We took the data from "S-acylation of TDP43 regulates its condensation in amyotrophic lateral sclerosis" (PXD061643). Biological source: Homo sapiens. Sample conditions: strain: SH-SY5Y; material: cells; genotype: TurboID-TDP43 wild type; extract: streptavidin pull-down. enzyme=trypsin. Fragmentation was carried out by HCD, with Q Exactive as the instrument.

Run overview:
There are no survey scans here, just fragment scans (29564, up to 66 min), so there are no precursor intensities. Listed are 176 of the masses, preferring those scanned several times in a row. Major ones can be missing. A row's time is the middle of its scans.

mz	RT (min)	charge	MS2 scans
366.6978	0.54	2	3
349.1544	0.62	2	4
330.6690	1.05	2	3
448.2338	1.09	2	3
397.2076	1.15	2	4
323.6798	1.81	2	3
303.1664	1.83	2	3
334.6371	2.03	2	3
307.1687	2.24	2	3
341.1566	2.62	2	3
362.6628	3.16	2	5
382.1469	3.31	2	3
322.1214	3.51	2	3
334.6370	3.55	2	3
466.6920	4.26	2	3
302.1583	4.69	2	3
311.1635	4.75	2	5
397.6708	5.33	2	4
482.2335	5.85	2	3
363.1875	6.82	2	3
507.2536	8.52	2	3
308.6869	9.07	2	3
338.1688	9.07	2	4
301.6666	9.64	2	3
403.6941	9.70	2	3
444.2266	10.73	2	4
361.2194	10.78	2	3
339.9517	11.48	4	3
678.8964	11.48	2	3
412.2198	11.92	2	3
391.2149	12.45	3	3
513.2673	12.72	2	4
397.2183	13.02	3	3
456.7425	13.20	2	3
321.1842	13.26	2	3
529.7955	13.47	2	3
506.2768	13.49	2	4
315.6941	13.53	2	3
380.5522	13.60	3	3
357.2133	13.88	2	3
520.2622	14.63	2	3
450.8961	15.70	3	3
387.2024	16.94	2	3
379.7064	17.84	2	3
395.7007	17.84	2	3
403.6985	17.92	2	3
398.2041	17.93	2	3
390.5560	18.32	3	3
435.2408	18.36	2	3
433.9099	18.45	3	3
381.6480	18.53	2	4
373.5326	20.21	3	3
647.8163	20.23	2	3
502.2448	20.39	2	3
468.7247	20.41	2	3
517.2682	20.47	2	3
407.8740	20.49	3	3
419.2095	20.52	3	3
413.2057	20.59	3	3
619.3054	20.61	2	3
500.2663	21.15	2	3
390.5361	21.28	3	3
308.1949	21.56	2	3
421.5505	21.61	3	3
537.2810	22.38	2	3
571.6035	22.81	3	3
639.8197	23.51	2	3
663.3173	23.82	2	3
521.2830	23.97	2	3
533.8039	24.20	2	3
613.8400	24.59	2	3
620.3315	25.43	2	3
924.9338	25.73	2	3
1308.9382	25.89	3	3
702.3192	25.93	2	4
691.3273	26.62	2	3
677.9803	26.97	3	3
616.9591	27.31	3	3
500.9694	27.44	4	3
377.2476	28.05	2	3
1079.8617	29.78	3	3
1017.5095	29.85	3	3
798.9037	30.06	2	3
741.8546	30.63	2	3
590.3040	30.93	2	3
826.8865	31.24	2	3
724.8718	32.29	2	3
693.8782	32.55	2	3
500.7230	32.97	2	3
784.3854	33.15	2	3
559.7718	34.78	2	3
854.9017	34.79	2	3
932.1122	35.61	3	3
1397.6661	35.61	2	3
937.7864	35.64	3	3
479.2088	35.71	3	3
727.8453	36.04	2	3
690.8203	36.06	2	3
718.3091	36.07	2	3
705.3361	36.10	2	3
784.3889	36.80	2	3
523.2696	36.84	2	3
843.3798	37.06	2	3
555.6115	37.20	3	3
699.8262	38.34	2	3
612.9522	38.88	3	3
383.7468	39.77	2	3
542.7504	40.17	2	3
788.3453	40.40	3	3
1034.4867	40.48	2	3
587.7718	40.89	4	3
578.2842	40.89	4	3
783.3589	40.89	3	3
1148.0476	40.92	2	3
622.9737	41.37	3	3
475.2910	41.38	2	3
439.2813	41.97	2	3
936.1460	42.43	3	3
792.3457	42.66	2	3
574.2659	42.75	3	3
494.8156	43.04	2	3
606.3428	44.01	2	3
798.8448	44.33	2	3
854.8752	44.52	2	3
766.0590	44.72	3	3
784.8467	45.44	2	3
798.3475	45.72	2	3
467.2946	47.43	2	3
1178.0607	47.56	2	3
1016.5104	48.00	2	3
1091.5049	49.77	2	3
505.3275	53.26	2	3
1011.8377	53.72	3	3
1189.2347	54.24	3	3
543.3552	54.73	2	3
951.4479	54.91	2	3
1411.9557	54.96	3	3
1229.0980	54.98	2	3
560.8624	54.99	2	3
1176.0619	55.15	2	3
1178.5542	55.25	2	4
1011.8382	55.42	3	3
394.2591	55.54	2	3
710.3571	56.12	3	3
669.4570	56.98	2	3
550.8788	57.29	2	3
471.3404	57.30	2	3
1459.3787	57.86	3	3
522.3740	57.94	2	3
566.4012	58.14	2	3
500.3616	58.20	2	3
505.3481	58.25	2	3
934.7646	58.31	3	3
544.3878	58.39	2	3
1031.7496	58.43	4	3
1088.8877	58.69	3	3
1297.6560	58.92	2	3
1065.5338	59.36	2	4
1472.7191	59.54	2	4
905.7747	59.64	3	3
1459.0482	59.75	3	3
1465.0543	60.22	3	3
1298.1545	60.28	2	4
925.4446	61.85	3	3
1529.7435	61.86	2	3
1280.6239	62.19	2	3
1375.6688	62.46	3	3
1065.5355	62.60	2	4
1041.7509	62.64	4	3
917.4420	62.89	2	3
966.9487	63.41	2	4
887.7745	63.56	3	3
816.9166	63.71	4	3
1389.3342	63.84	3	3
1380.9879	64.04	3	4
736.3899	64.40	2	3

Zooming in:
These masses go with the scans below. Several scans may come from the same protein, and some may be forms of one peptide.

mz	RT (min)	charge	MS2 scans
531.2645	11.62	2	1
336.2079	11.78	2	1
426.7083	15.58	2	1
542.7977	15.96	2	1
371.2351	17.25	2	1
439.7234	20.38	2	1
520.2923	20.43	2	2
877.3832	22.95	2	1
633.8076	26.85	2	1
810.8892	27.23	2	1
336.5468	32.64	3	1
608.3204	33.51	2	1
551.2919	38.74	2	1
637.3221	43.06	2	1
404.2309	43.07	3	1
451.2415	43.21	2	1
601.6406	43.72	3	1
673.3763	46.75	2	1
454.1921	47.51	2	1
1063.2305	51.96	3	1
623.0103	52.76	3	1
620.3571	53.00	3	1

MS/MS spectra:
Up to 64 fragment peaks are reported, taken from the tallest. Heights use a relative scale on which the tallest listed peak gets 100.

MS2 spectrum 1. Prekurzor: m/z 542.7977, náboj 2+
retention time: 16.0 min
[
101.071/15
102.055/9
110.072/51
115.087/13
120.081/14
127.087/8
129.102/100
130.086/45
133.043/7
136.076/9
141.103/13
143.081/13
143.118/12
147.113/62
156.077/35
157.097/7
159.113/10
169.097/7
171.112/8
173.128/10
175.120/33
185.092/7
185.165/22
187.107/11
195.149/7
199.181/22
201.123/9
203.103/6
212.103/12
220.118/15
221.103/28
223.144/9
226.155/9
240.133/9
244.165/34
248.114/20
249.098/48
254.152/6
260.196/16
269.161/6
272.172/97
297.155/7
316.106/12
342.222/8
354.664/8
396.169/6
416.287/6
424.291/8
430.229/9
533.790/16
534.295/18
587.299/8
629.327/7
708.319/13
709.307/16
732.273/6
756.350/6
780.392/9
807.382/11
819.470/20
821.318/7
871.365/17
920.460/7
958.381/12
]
Explained peaks:
y1-H2O 129.102
y1 147.113
H immonium 110.072
b2-NH3 249.098
y1-NH3 130.086
b2-H2O 248.114
y7 819.470
p-NH3(2+) 534.295
y2 260.196
p-H2O(2+) 533.790
b6-NH3 709.307
a1 101.071
F immonium 120.081
b6-H2O 708.319
b7-H2O 807.382
b6-H2O(2+) 354.664
b8-H2O 920.460
b3-NH3 396.169
y4 416.287
Hits:
1. QHFQQGVIK	very high, 98%

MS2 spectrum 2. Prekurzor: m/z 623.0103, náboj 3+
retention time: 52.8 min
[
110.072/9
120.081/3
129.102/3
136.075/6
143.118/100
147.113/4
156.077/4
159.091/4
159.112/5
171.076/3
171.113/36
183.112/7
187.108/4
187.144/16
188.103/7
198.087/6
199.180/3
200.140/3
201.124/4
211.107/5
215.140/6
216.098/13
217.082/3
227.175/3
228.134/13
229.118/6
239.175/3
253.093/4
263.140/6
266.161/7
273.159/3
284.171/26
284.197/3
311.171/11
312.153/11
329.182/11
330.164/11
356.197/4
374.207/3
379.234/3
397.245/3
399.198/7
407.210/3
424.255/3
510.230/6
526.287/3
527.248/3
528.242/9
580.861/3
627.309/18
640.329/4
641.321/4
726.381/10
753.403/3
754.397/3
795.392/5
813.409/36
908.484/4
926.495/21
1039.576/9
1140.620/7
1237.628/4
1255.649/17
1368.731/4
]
Explained peaks:
a2 143.118
y7 813.409
b2 171.113
y2 284.171
y8 926.495
y5 627.309
y11 1255.649
internal TI-CO 187.144
internal NT 216.098
internal LN 228.134
internal LNT-H2O 311.171
internal LNT 329.182
internal TID 330.164
internal TID-H2O 312.153
y6 726.381
y4 528.242
y9 1039.576
H immonium 110.072
y3 399.198
y2-H2O 266.161
internal LS-H2O 183.112
y10 1140.620
internal NT-CO 188.103
internal NT-H2O 198.087
internal TI 215.140
y4-H2O 510.230
internal ID 229.118
y7-H2O 795.392
internal SV-CO 159.112
internal LS 201.124
y12 1368.731
internal DH 253.093
y1 147.113
y8-H2O 908.484
internal SV 187.108
y11-H2O 1237.628
internal DT 217.082
y1-H2O 129.102
internal LN-CO 200.140
y7(2+) 407.210
internal IL-CO 199.180
internal IL 227.175
b3 284.197
Hits:
1. GILNTIDTLLSVVEDHK	very high, 99%

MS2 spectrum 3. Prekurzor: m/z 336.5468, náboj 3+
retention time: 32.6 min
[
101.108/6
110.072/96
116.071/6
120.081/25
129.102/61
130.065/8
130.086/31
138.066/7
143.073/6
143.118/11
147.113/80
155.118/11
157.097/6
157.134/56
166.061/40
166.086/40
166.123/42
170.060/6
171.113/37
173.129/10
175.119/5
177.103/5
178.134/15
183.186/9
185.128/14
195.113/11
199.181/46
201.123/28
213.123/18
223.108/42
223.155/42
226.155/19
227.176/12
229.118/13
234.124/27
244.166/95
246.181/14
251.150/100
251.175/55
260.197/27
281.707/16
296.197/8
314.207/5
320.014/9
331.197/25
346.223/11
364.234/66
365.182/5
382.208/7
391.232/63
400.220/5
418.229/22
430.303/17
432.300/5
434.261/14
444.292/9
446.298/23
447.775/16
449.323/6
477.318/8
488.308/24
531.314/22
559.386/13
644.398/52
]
Explained peaks:
internal LH 251.150
H immonium 110.072
y2 244.166
y1 147.113
b3 364.234
y7(2+) 391.232
y1-H2O 129.102
y6 644.398
a2 199.181
internal LH-CO 223.155
y1-NH3 130.086
internal LS 201.123
y3 331.197
y4 418.229
y5 531.314
y2-H2O 226.155
y8(2+) 447.775
b2 227.176
b3-H2O 346.223
internal LS-CO 173.129
b4 477.318
internal LLS-H2O 296.197
a4 449.323
K immonium 101.108
y3-H2O(2+) 157.097
y4-H2O 400.220
internal LLS 314.207
Hits:
1. LLHLLSSPK	very high, 99%

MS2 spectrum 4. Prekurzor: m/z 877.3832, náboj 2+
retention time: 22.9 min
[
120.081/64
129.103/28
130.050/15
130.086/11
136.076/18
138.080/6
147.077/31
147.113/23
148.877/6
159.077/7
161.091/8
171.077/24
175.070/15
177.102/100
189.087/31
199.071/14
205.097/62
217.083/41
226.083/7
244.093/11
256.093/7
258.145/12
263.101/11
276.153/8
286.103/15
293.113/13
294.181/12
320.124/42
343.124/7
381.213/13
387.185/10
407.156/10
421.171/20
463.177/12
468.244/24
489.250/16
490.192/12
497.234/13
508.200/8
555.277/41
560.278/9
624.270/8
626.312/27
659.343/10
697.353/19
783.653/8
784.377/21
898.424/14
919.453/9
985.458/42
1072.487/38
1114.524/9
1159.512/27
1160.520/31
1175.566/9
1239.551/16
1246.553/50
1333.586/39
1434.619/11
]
Explained peaks:
a2 177.102
F immonium 120.081
b2 205.097
y13 1246.553
y10 985.458
b3 320.124
internal DT 217.083
y5 555.277
y14 1333.586
y11 1072.487
internal TS 189.087
internal SS-CO 147.077
y12 M+1 1160.520
y1-H2O 129.103
y12 1159.512
y6 626.312
y4 468.244
internal TS-H2O 171.077
y1 147.113
y8 784.377
b4 421.171
y7 697.353
internal SS 175.070
internal DT-H2O 199.071
y9 898.424
y3 381.213
y2 294.181
b5-H2O 490.192
y1-NH3 130.086
internal FD 263.101
y15 1434.619
b5 508.200
internal TS-CO 161.091
internal SA 159.077
Hits:
1. GFDTSSSSSNSAASSSFK	very high, 99%

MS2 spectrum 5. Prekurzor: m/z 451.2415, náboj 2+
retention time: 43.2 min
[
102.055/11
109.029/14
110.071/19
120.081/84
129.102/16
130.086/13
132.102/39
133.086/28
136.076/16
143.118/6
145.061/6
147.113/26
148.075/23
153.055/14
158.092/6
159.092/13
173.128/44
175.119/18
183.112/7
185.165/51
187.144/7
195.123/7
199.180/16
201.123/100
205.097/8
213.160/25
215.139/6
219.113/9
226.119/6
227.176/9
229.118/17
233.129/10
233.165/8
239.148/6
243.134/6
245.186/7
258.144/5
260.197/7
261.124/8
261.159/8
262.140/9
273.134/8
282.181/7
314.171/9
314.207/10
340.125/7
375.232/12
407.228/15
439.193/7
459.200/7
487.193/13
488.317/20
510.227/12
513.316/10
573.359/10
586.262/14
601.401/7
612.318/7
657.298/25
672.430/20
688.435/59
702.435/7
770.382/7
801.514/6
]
Explained peaks: -
Hits: not identified

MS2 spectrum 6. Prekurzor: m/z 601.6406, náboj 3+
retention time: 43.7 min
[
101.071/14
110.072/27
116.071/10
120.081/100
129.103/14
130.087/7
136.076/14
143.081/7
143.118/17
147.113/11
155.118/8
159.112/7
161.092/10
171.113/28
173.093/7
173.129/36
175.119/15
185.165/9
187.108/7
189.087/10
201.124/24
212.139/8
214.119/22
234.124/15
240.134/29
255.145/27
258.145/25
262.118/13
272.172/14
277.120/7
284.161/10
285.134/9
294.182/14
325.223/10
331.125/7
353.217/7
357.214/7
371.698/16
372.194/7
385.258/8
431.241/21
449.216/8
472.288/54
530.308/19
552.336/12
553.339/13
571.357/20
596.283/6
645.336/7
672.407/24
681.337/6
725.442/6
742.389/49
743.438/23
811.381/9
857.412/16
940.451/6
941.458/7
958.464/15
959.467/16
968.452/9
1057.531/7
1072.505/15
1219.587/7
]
Explained peaks:
F immonium 120.081
y6 742.389
internal SI-CO 173.129
b3-H2O 240.134
b2 171.113
H immonium 110.072
b3 258.145
internal SI 201.124
internal VN 214.119
y3 431.241
y4 530.308
a2 143.118
y6(2+) 371.698
y7 857.412
internal NF-CO 234.124
y9 1072.505
y2 294.182
y1-H2O 129.103
Q immonium 101.071
internal NF 262.118
y1 147.113
internal HF 285.134
y8-NH3 968.452
internal PDVH 449.216
internal GSIV 357.214
b4-H2O 353.217
internal SQD 331.125
y1-NH3 130.087
y5 645.336
internal PDVHF 596.283
Hits:
1. LGSIVNFSQDPDVHFK	very high, 99%

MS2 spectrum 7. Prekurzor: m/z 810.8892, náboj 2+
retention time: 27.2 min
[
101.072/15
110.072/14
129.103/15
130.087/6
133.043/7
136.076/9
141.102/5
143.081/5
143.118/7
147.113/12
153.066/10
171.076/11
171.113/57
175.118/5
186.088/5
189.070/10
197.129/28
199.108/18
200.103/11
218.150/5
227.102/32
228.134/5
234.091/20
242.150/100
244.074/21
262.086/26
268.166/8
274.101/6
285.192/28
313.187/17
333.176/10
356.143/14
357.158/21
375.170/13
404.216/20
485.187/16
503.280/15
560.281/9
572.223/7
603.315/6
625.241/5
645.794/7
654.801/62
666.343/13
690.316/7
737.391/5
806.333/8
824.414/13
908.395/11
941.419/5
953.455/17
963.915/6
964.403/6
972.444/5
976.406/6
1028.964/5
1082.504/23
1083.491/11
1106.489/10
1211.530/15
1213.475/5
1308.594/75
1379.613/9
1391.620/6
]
Explained peaks:
b3 242.150
y12 1308.594
y12(2+) 654.801
b2 171.113
internal PE 227.102
a4 285.192
y10 1082.504
y4 404.216
internal PE-CO 199.108
b4 313.187
y9 953.455
internal PEEE 485.187
y1-H2O 129.103
y5 503.280
y11 1211.530
internal PEE 356.143
y8 824.414
y6 666.343
y1 147.113
internal GAA 200.103
y3 333.176
Y immonium 136.076
y13 1379.613
y13(2+) 690.316
y12-H2O(2+) 645.794
internal PEEES 572.223
a2 143.118
y1-NH3 130.087
internal VAG 228.134
y7 737.391
internal AA 143.081
Hits:
1. LGAAPEEESAYVAGEK	very high, 99%

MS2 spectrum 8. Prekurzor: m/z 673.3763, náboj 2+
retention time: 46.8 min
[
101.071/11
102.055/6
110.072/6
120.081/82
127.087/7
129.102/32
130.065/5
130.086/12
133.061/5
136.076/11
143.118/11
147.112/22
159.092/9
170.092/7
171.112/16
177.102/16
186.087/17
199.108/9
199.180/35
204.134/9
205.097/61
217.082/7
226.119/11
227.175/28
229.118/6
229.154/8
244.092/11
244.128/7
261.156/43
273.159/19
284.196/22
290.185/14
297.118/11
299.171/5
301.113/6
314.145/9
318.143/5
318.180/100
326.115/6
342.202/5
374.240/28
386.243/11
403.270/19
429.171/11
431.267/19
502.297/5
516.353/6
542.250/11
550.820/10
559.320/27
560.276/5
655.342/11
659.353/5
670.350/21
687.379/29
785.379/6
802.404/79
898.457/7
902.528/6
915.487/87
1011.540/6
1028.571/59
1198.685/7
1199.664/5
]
Explained peaks:
b3 318.180
y8 915.487
F immonium 120.081
y7 802.404
b2 205.097
y9 1028.571
y2 261.156
internal IL-CO 199.180
y1-H2O 129.102
y6 687.379
y3 374.240
internal IL 227.175
y5 559.320
internal GIL 284.196
y1 147.112
y6-NH3 670.350
a4 403.270
b4 431.267
internal QG 186.087
internal GI 171.112
a2 177.102
a3 290.185
y1-NH3 130.086
internal DQGQ 429.171
Q immonium 101.071
internal GI-CO 143.118
internal DQ 244.092
internal QGQ 314.145
y11 1198.685
y2-NH3 244.128
y8-NH3 898.457
internal DQG 301.113
y7-NH3 785.379
internal LD 229.118
y9-NH3 1011.540
internal LLD 342.202
y4 502.297
internal GQL 299.171
Hits:
1. FGILLDQGQLNK	very high, 99%

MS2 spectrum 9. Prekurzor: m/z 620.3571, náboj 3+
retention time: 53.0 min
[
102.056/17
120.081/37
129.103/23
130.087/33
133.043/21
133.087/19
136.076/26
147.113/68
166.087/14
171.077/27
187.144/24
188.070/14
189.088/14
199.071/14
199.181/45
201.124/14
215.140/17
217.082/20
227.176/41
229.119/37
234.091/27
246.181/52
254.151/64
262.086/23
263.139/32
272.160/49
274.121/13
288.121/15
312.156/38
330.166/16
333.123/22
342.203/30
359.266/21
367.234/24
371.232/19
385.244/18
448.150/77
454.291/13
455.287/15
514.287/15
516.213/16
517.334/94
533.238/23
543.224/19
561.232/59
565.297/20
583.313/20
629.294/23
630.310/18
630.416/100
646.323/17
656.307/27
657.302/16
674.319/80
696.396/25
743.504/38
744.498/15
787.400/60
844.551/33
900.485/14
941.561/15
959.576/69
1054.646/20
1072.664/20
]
Explained peaks:
y6 630.416
y5 517.334
b6 674.319
b4 448.150
y9 959.576
y1 147.113
internal LGT-H2O 254.151
b7 787.400
b5 561.232
y2 246.181
internal LGT 272.160
internal IL-CO 199.181
internal IL 227.176
y7 743.504
internal LDT-H2O 312.156
internal DI 229.119
y8 844.551
y1-NH3 130.087
internal DIL 342.203
a2 234.091
b6-H2O 656.307
internal TL-CO 187.144
y1-H2O 129.103
b2 262.086
a5 533.238
b3 333.123
a1 133.043
y3 359.266
internal DT 217.082
y10 1072.664
y10-H2O 1054.646
internal GTLV 371.232
b5-H2O 543.224
internal TLLG 385.244
a6 646.323
internal TL 215.140
internal LDT 330.166
y9-H2O 941.561
internal TAD 288.121
internal DILL 455.287
internal DI-CO 201.124
internal DT-CO 189.088
internal DT-H2O 199.071
b8 900.485
Hits:
1. C[+57.0215]TADILLLDTLLGTLVK	very high, 99%

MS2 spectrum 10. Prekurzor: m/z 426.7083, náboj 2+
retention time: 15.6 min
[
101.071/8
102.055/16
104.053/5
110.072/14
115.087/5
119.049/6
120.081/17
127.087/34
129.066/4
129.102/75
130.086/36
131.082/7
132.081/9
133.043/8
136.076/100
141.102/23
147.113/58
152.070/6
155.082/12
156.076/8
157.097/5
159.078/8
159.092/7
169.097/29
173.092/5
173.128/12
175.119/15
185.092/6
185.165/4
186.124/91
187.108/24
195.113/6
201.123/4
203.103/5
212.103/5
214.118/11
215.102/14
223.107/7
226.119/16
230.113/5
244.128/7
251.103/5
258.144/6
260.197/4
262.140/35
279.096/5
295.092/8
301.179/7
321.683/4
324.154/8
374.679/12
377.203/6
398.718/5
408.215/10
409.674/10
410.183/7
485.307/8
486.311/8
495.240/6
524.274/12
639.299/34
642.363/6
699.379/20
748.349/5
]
Explained peaks:
Y immonium 136.076
a2 186.124
y1-H2O 129.102
y1 147.113
y1-NH3 130.086
y2 262.140
y5 639.299
y4 524.274
b2 214.118
y2-H2O 244.128
Hits:
1. NVDVYDK	high, 90%

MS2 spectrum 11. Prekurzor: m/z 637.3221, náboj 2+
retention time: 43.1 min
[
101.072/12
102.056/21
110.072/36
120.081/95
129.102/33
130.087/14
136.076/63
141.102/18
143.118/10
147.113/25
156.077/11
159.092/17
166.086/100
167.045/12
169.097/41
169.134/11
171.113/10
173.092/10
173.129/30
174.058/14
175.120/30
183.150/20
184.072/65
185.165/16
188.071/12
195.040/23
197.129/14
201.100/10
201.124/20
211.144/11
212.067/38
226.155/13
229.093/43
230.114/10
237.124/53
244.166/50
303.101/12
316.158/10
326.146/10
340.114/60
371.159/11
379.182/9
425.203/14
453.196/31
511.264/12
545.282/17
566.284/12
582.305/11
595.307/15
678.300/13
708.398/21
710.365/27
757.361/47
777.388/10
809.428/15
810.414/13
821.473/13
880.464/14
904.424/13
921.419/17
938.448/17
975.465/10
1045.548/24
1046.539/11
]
Explained peaks:
y1 166.086
F immonium 120.081
Y immonium 136.076
y2 237.124
b2 229.093
b2-NH3 212.067
H immonium 110.072
y10 1045.548
b9-NH3 921.419
b9 938.448
b8-H2O(2+) 425.203
internal PLYH 511.264
internal PLYHA 582.305
a2 201.100
b3 326.146
Hits:
1. NNPLYHAGAVAF	low, 60%

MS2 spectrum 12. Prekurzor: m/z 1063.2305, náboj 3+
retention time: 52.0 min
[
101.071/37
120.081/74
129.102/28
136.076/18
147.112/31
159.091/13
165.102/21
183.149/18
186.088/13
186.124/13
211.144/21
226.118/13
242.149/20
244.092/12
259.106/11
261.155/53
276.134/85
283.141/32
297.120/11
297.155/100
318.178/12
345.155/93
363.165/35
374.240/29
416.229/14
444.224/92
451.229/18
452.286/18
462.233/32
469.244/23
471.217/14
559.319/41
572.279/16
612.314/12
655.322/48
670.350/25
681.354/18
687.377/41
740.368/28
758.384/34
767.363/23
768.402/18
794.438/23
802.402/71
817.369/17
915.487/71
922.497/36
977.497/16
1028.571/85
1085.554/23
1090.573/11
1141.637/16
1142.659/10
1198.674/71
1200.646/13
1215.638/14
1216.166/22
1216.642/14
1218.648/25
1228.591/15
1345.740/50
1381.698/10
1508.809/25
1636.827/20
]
Relative to scan 8, the neutral mass is about 1841.93 Da heavier. Shared peaks include that scan's y2, y3, y5, y6, y7, y8, y9 and y11.
Explained peaks:
internal PAQ 297.155
b3-H2O 345.155
b4-H2O 444.224
b2 276.134
y9 1028.571
F immonium 120.081
y7 802.402
y8 915.487
y11 1198.674
y2 261.155
y12 1345.740
y6 687.377
y5 559.319
Q immonium 101.071
b3 363.165
b7 758.384
b4 462.233
internal QPG 283.141
y1 147.112
y3 374.240
y1-H2O 129.102
b7-H2O 740.368
y6-NH3 670.350
y13 1508.809
internal PL 211.144
internal LQ 242.149
internal PL-CO 183.149
internal PAQPG 451.229
internal PLLQ 452.286
Y immonium 136.076
b12 1228.591
internal PGQTS 471.217
internal QP 226.118
internal GQ 186.088
b6-H2O 612.314
internal DQ 244.092
internal FGI 318.178
b2-NH3 259.106
Hits:
1. FQSVPAQPGQTSPLLQYFGILLDQGQLNK	very high, 99%

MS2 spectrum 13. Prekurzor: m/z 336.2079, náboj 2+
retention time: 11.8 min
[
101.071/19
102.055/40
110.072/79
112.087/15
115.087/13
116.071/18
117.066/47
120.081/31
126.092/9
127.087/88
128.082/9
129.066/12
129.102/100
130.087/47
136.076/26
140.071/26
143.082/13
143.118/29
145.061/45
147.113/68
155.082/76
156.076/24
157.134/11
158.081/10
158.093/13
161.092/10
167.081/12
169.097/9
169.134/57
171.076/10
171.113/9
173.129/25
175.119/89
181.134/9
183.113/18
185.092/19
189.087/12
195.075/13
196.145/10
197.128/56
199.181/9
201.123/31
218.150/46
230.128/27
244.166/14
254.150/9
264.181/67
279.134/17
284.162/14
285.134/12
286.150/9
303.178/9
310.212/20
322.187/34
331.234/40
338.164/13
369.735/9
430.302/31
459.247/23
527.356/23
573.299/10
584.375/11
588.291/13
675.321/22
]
Explained peaks:
y1-H2O 129.102
y1 147.113
y5(2+) 264.181
a2 117.066
y1-NH3 130.087
y2 218.150
b2 145.061
y3 331.234
y4 430.302
y2-NH3 201.123
y5 527.356
internal PVI 310.212
y6 584.375
internal GPV 254.150
Hits:
1. SGPVIAK	very high, 99%

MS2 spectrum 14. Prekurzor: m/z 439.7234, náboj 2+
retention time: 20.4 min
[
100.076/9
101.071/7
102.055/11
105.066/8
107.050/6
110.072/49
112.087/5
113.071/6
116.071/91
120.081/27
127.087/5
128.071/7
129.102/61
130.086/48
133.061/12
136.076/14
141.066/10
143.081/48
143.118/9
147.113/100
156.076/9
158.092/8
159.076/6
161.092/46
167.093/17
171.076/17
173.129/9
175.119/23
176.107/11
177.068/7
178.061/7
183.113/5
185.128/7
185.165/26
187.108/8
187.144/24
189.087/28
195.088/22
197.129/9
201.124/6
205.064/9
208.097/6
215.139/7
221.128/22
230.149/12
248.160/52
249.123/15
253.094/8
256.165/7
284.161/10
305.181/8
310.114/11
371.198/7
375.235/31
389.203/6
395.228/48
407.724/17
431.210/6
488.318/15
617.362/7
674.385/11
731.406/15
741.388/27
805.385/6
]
Explained peaks:
y3 375.235
y1 175.119
p-CH4SO(2+) 407.724
y7 731.406
y4 488.318
y6 674.385
E immonium 102.055
b2-CH4SO 141.066
b2 205.064
y1-NH3 158.092
a2 177.068
y5 617.362
p-NH3(2+) 431.210
R-NH3 immonium 112.087
Hits:
1. M[+15.9949]GGEISLR	high, 90%

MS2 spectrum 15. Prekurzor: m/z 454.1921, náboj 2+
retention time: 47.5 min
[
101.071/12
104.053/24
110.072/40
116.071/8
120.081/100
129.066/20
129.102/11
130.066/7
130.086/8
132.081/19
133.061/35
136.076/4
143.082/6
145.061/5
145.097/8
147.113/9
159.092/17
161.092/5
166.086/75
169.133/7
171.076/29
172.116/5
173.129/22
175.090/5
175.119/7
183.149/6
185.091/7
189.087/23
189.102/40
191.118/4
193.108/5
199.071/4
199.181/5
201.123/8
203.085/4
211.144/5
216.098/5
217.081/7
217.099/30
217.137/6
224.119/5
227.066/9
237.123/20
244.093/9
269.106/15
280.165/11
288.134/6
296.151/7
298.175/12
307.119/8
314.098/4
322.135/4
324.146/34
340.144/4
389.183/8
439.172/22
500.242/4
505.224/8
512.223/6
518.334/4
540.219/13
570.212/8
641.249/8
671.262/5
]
Explained peaks:
F immonium 120.081
y1 166.086
H immonium 110.072
M immonium 104.053
a2 189.087
internal DWH 439.172
y2 237.123
W immonium 159.092
b4 540.219
y4 505.224
internal DWHM 570.212
b2 217.081
a4 512.223
b5 671.262
internal HMA 340.144
b2-H2O 199.071
Hits:
1. TDWHMAF	high, 95%

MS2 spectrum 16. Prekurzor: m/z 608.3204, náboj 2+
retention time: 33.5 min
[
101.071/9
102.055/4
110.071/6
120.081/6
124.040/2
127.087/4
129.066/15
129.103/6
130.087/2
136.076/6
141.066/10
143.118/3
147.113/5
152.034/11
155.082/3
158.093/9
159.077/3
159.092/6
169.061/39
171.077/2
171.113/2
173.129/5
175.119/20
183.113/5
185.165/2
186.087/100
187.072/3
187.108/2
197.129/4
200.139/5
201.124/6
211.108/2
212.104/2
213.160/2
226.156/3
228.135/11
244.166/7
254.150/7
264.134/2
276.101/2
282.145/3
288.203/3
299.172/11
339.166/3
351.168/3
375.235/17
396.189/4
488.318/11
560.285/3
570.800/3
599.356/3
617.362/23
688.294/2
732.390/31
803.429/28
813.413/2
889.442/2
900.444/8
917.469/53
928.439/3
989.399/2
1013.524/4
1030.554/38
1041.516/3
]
Explained peaks:
b2 186.087
y8 917.469
b2-NH3 169.061
y9 1030.554
y6 732.390
y7 803.429
y5 617.362
y1 175.119
y3 375.235
y4 488.318
internal LN 228.135
b3 299.172
Q immonium 101.071
a2 158.093
y8-NH3 900.444
internal IS 201.124
internal LN-CO 200.139
internal IS-CO 173.129
internal IS-H2O 183.113
y9-NH3 1013.524
b4-NH3 396.189
E immonium 102.055
y5-H2O 599.356
b9 928.439
internal AD 187.072
internal AD-CO 159.077
y2 288.203
b10 1041.516
b3-NH3 282.145
y10-H2O(2+) 570.800
Hits:
1. GQLNADEISLR	very high, 99%

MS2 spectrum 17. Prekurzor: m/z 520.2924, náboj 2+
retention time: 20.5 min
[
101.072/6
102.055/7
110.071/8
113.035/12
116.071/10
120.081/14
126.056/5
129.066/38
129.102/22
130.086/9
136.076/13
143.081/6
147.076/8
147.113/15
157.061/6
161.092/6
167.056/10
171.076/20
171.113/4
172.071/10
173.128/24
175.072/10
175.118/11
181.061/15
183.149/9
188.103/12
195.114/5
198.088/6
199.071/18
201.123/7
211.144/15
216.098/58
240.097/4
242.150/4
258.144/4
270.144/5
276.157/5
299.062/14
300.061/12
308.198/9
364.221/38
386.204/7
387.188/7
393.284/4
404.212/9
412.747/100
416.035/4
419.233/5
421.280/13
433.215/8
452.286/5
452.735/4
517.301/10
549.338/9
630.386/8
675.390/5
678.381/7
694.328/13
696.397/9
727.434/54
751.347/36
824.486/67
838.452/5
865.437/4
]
Explained peaks:
y7(2+) 412.747
y7 824.486
b2 216.098
y6 727.434
y6(2+) 364.221
y1-H2O 129.102
b2-NH3 199.071
y1 147.113
internal PL 211.144
internal PPLI 421.280
a2 188.103
y4 517.301
y1-NH3 130.086
y3 404.212
internal PPLIQ 549.338
internal PL-CO 183.149
internal PPL 308.198
y5 630.386
y3-H2O 386.204
E immonium 102.055
internal PPLIQE 678.381
y3-NH3 387.188
b2-H2O 198.088
Q immonium 101.072
y2 276.157
internal PLIQ 452.286
internal PP 195.114
y2-H2O 258.144
internal IQ 242.150
Hits:
1. TNPPLIQEK	very high, 99%

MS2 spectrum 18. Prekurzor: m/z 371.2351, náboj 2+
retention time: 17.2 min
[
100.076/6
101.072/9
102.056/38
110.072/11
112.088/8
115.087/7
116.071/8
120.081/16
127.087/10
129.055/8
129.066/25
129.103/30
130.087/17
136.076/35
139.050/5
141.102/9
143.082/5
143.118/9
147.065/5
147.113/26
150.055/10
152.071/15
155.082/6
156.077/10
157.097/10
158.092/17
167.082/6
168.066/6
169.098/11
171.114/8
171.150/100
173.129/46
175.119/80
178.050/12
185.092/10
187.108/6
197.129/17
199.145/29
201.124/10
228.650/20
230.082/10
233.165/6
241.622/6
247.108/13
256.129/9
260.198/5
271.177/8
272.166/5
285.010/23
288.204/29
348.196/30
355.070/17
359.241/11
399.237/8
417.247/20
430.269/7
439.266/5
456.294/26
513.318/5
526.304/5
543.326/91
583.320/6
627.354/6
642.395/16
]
Explained peaks:
a2 171.150
y5 543.326
y1 175.119
b2 199.145
y2 288.204
y4 456.294
y4(2+) 228.650
y1-NH3 158.092
y6 642.395
y3 359.241
internal PA 169.098
internal SP 185.092
internal SP-CO 157.097
internal SPA 256.129
internal PA-CO 141.102
y2-NH3 271.177
R-NH3 immonium 112.088
internal SP-H2O 167.082
internal VS 187.108
y5-NH3 526.304
y5(2+) 272.166
y4-NH3 439.266
Hits:
1. VVSPALR	very high, 99%

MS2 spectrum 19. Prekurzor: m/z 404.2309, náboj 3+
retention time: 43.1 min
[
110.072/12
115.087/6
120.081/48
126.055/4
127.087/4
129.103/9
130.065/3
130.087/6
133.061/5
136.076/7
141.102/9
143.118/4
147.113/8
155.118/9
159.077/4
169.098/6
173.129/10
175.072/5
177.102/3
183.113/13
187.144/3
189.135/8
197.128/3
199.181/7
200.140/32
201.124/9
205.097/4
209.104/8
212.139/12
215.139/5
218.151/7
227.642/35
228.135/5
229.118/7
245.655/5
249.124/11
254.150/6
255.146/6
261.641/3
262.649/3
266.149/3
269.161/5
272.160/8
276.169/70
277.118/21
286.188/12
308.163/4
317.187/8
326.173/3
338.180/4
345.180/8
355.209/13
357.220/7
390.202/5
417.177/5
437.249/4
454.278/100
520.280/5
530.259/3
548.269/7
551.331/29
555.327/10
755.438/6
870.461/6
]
Explained peaks:
y4 454.278
y4(2+) 227.642
a2 200.140
y3 355.209
H immonium 110.072
y5 555.327
y2-NH3 201.124
y1-H2O 129.103
y1 147.113
y2 218.151
y1-NH3 130.087
y7 755.438
y8 870.461
b2 228.135
y5-H2O(2+) 269.161
y4-NH3 437.249
y3-NH3 338.180
Hits:
1. NLLDSLTVHAK	very high, 99%

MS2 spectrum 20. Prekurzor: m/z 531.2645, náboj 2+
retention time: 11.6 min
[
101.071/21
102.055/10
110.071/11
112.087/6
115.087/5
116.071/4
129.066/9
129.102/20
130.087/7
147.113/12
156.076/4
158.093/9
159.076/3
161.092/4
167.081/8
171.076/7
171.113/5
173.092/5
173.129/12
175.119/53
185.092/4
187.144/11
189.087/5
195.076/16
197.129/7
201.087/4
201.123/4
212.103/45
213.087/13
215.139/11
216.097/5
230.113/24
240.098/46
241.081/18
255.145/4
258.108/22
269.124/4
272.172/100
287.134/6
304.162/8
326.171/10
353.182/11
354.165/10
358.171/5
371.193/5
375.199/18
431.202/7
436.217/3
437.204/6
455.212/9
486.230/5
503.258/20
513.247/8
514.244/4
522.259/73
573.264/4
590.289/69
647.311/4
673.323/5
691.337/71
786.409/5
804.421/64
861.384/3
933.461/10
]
Explained peaks:
p-H2O(2+) 522.259
y6 691.337
y5 590.289
y7 804.421
y1 175.119
b2-H2O 240.098
a2 230.113
b2 258.108
a1 101.071
y4 503.258
y3 375.199
b2-NH3 241.081
internal LT 215.139
b3-H2O 353.182
internal LT-CO 187.144
y8 933.461
b3-NH3 354.165
E immonium 102.055
y1-NH3 158.093
b4-NH3 455.212
y2 304.162
internal TS-H2O 171.076
internal LT-H2O 197.129
y2-NH3 287.134
R-NH3 immonium 112.087
y3-NH3 358.171
b3 371.193
y6-H2O 673.323
internal TS 189.087
y7-H2O 786.409
y4-NH3 486.230
internal AE-CO 173.092
internal SQ 216.097
internal TS-CO 161.092
y5-NH3 573.264
internal AE 201.087
Hits:
1. QELTSQAER	very high, 99%

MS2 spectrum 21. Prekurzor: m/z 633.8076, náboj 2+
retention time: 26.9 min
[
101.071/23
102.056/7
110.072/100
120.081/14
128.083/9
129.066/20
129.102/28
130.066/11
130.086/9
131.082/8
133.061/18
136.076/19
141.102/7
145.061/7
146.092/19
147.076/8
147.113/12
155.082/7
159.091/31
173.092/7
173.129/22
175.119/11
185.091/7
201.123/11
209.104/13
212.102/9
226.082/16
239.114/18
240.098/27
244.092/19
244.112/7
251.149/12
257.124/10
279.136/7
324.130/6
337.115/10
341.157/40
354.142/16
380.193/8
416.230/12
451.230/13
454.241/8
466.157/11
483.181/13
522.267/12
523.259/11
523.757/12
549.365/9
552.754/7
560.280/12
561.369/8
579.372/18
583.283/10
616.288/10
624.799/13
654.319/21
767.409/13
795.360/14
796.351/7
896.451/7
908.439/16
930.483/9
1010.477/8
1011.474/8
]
Explained peaks:
H immonium 110.072
y3 341.157
b2-NH3 240.098
a1 101.071
y6 654.319
internal NE 244.092
b2-H2O 239.114
y1 133.061
internal NE-H2O 226.082
b8-H2O 908.439
b3-NH3 354.142
b7-H2O 795.360
y7 767.409
internal HA 209.104
b4-NH3 483.181
p-H2O(2+) 624.799
internal AELH 451.230
b9-H2O(2+) M+1 523.757
internal LH 251.149
b9-H2O(2+) 523.259
y5 583.283
b2 257.124
y4 454.241
y9 M+1 1011.474
internal ELH 380.193
y9 1010.477
b7-NH3 796.351
E immonium 102.056
y8 896.451
y3-NH3 324.130
Hits:
1. QQNELAELHAN	very high, 99%

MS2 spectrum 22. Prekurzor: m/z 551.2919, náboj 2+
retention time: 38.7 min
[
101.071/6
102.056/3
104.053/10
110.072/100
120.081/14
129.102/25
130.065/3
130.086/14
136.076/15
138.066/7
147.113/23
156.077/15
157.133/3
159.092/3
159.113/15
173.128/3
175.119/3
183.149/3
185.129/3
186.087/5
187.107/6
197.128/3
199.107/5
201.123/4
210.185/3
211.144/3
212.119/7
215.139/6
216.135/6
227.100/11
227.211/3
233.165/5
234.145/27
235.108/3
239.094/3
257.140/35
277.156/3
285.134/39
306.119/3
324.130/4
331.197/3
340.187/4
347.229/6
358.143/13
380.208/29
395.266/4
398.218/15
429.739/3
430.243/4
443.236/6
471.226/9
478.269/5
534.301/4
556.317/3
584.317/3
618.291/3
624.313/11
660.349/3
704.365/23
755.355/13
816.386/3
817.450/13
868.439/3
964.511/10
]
Explained peaks:
H immonium 110.072
b2 285.134
a2 257.140
b3-H2O 380.208
y2 234.145
y1-H2O 129.102
y1 147.113
y6 704.365
b3 398.218
y1-NH3 130.086
F immonium 120.081
internal PEM 358.143
y7 817.450
b6 755.355
b5 624.313
M immonium 104.053
y8 964.511
internal LPEM 471.226
y2-H2O 216.135
y3 347.229
y4 478.269
internal LS 201.123
internal LPE 340.187
internal LP-CO 183.149
internal LP 211.144
E immonium 102.056
b7 868.439
internal LS-CO 173.128
Hits:
1. HFLPEMLSK	very high, 99%

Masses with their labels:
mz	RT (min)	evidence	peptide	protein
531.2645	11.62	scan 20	QELTSQAER	NUMA1
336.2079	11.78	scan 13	SGPVIAK	FNBP4
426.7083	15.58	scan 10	NVDVYDK	EIF4G2
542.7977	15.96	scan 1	QHFQQGVIK	ASCC3
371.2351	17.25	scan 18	VVSPALR	KPNA1 (or a close relative)
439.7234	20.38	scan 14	M[+15.9949]GGEISLR	birA of Escherichia coli, a contaminant
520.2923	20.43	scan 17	TNPPLIQEK	EIF4G2
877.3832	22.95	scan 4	GFDTSSSSSNSAASSSFK	NUP153
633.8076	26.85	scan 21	QQNELAELHAN	NUMA1
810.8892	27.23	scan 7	LGAAPEEESAYVAGEK	NSFL1C
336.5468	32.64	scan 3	LLHLLSSPK	KPNA1 (or a close relative)
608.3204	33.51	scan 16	GQLNADEISLR	EIF4G2
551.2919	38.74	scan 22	HFLPEMLSK	EIF4G2
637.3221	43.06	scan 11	NNPLYHAGAVAF (uncertain)	UBR5, if the peptide is right
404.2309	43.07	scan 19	NLLDSLTVHAK	MED23
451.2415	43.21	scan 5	unknown	-
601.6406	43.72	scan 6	LGSIVNFSQDPDVHFK	CLTC
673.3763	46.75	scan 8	FGILLDQGQLNK	CLTC (or a close relative)
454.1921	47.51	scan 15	TDWHMAF	PRRC1
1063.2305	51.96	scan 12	FQSVPAQPGQTSPLLQYFGILLDQGQLNK	CLTC
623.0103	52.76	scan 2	GILNTIDTLLSVVEDHK	IPO7
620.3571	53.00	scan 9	C[+57.0215]TADILLLDTLLGTLVK	UBR5

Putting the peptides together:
- Scans 3 and 18: 2 peptides of Importin subunit alpha-5 (KPNA1, P52294). These scans cover residues 312-318 and 343-351 of its 538 residues. Each could also come from a close relative.
- Scans 6, 8 and 12: 3 peptides of Clathrin heavy chain 1 (CLTC, Q00610). These scans cover residues 401-429 and 715-730 of its 1675 residues. 1 of the peptides could also come from a close relative.
- Scans 10, 16, 17 and 22: 4 peptides of Eukaryotic translation initiation factor 4 gamma 2 (EIF4G2, P78344). These scans cover residues 181-187, 465-475, 521-529 and 576-584 of its 907 residues.
- Scans 20 and 21: 2 peptides of Nuclear mitotic apparatus protein 1 (NUMA1, Q14980). These scans cover residues 870-880 and 1313-1321 of its 2115 residues.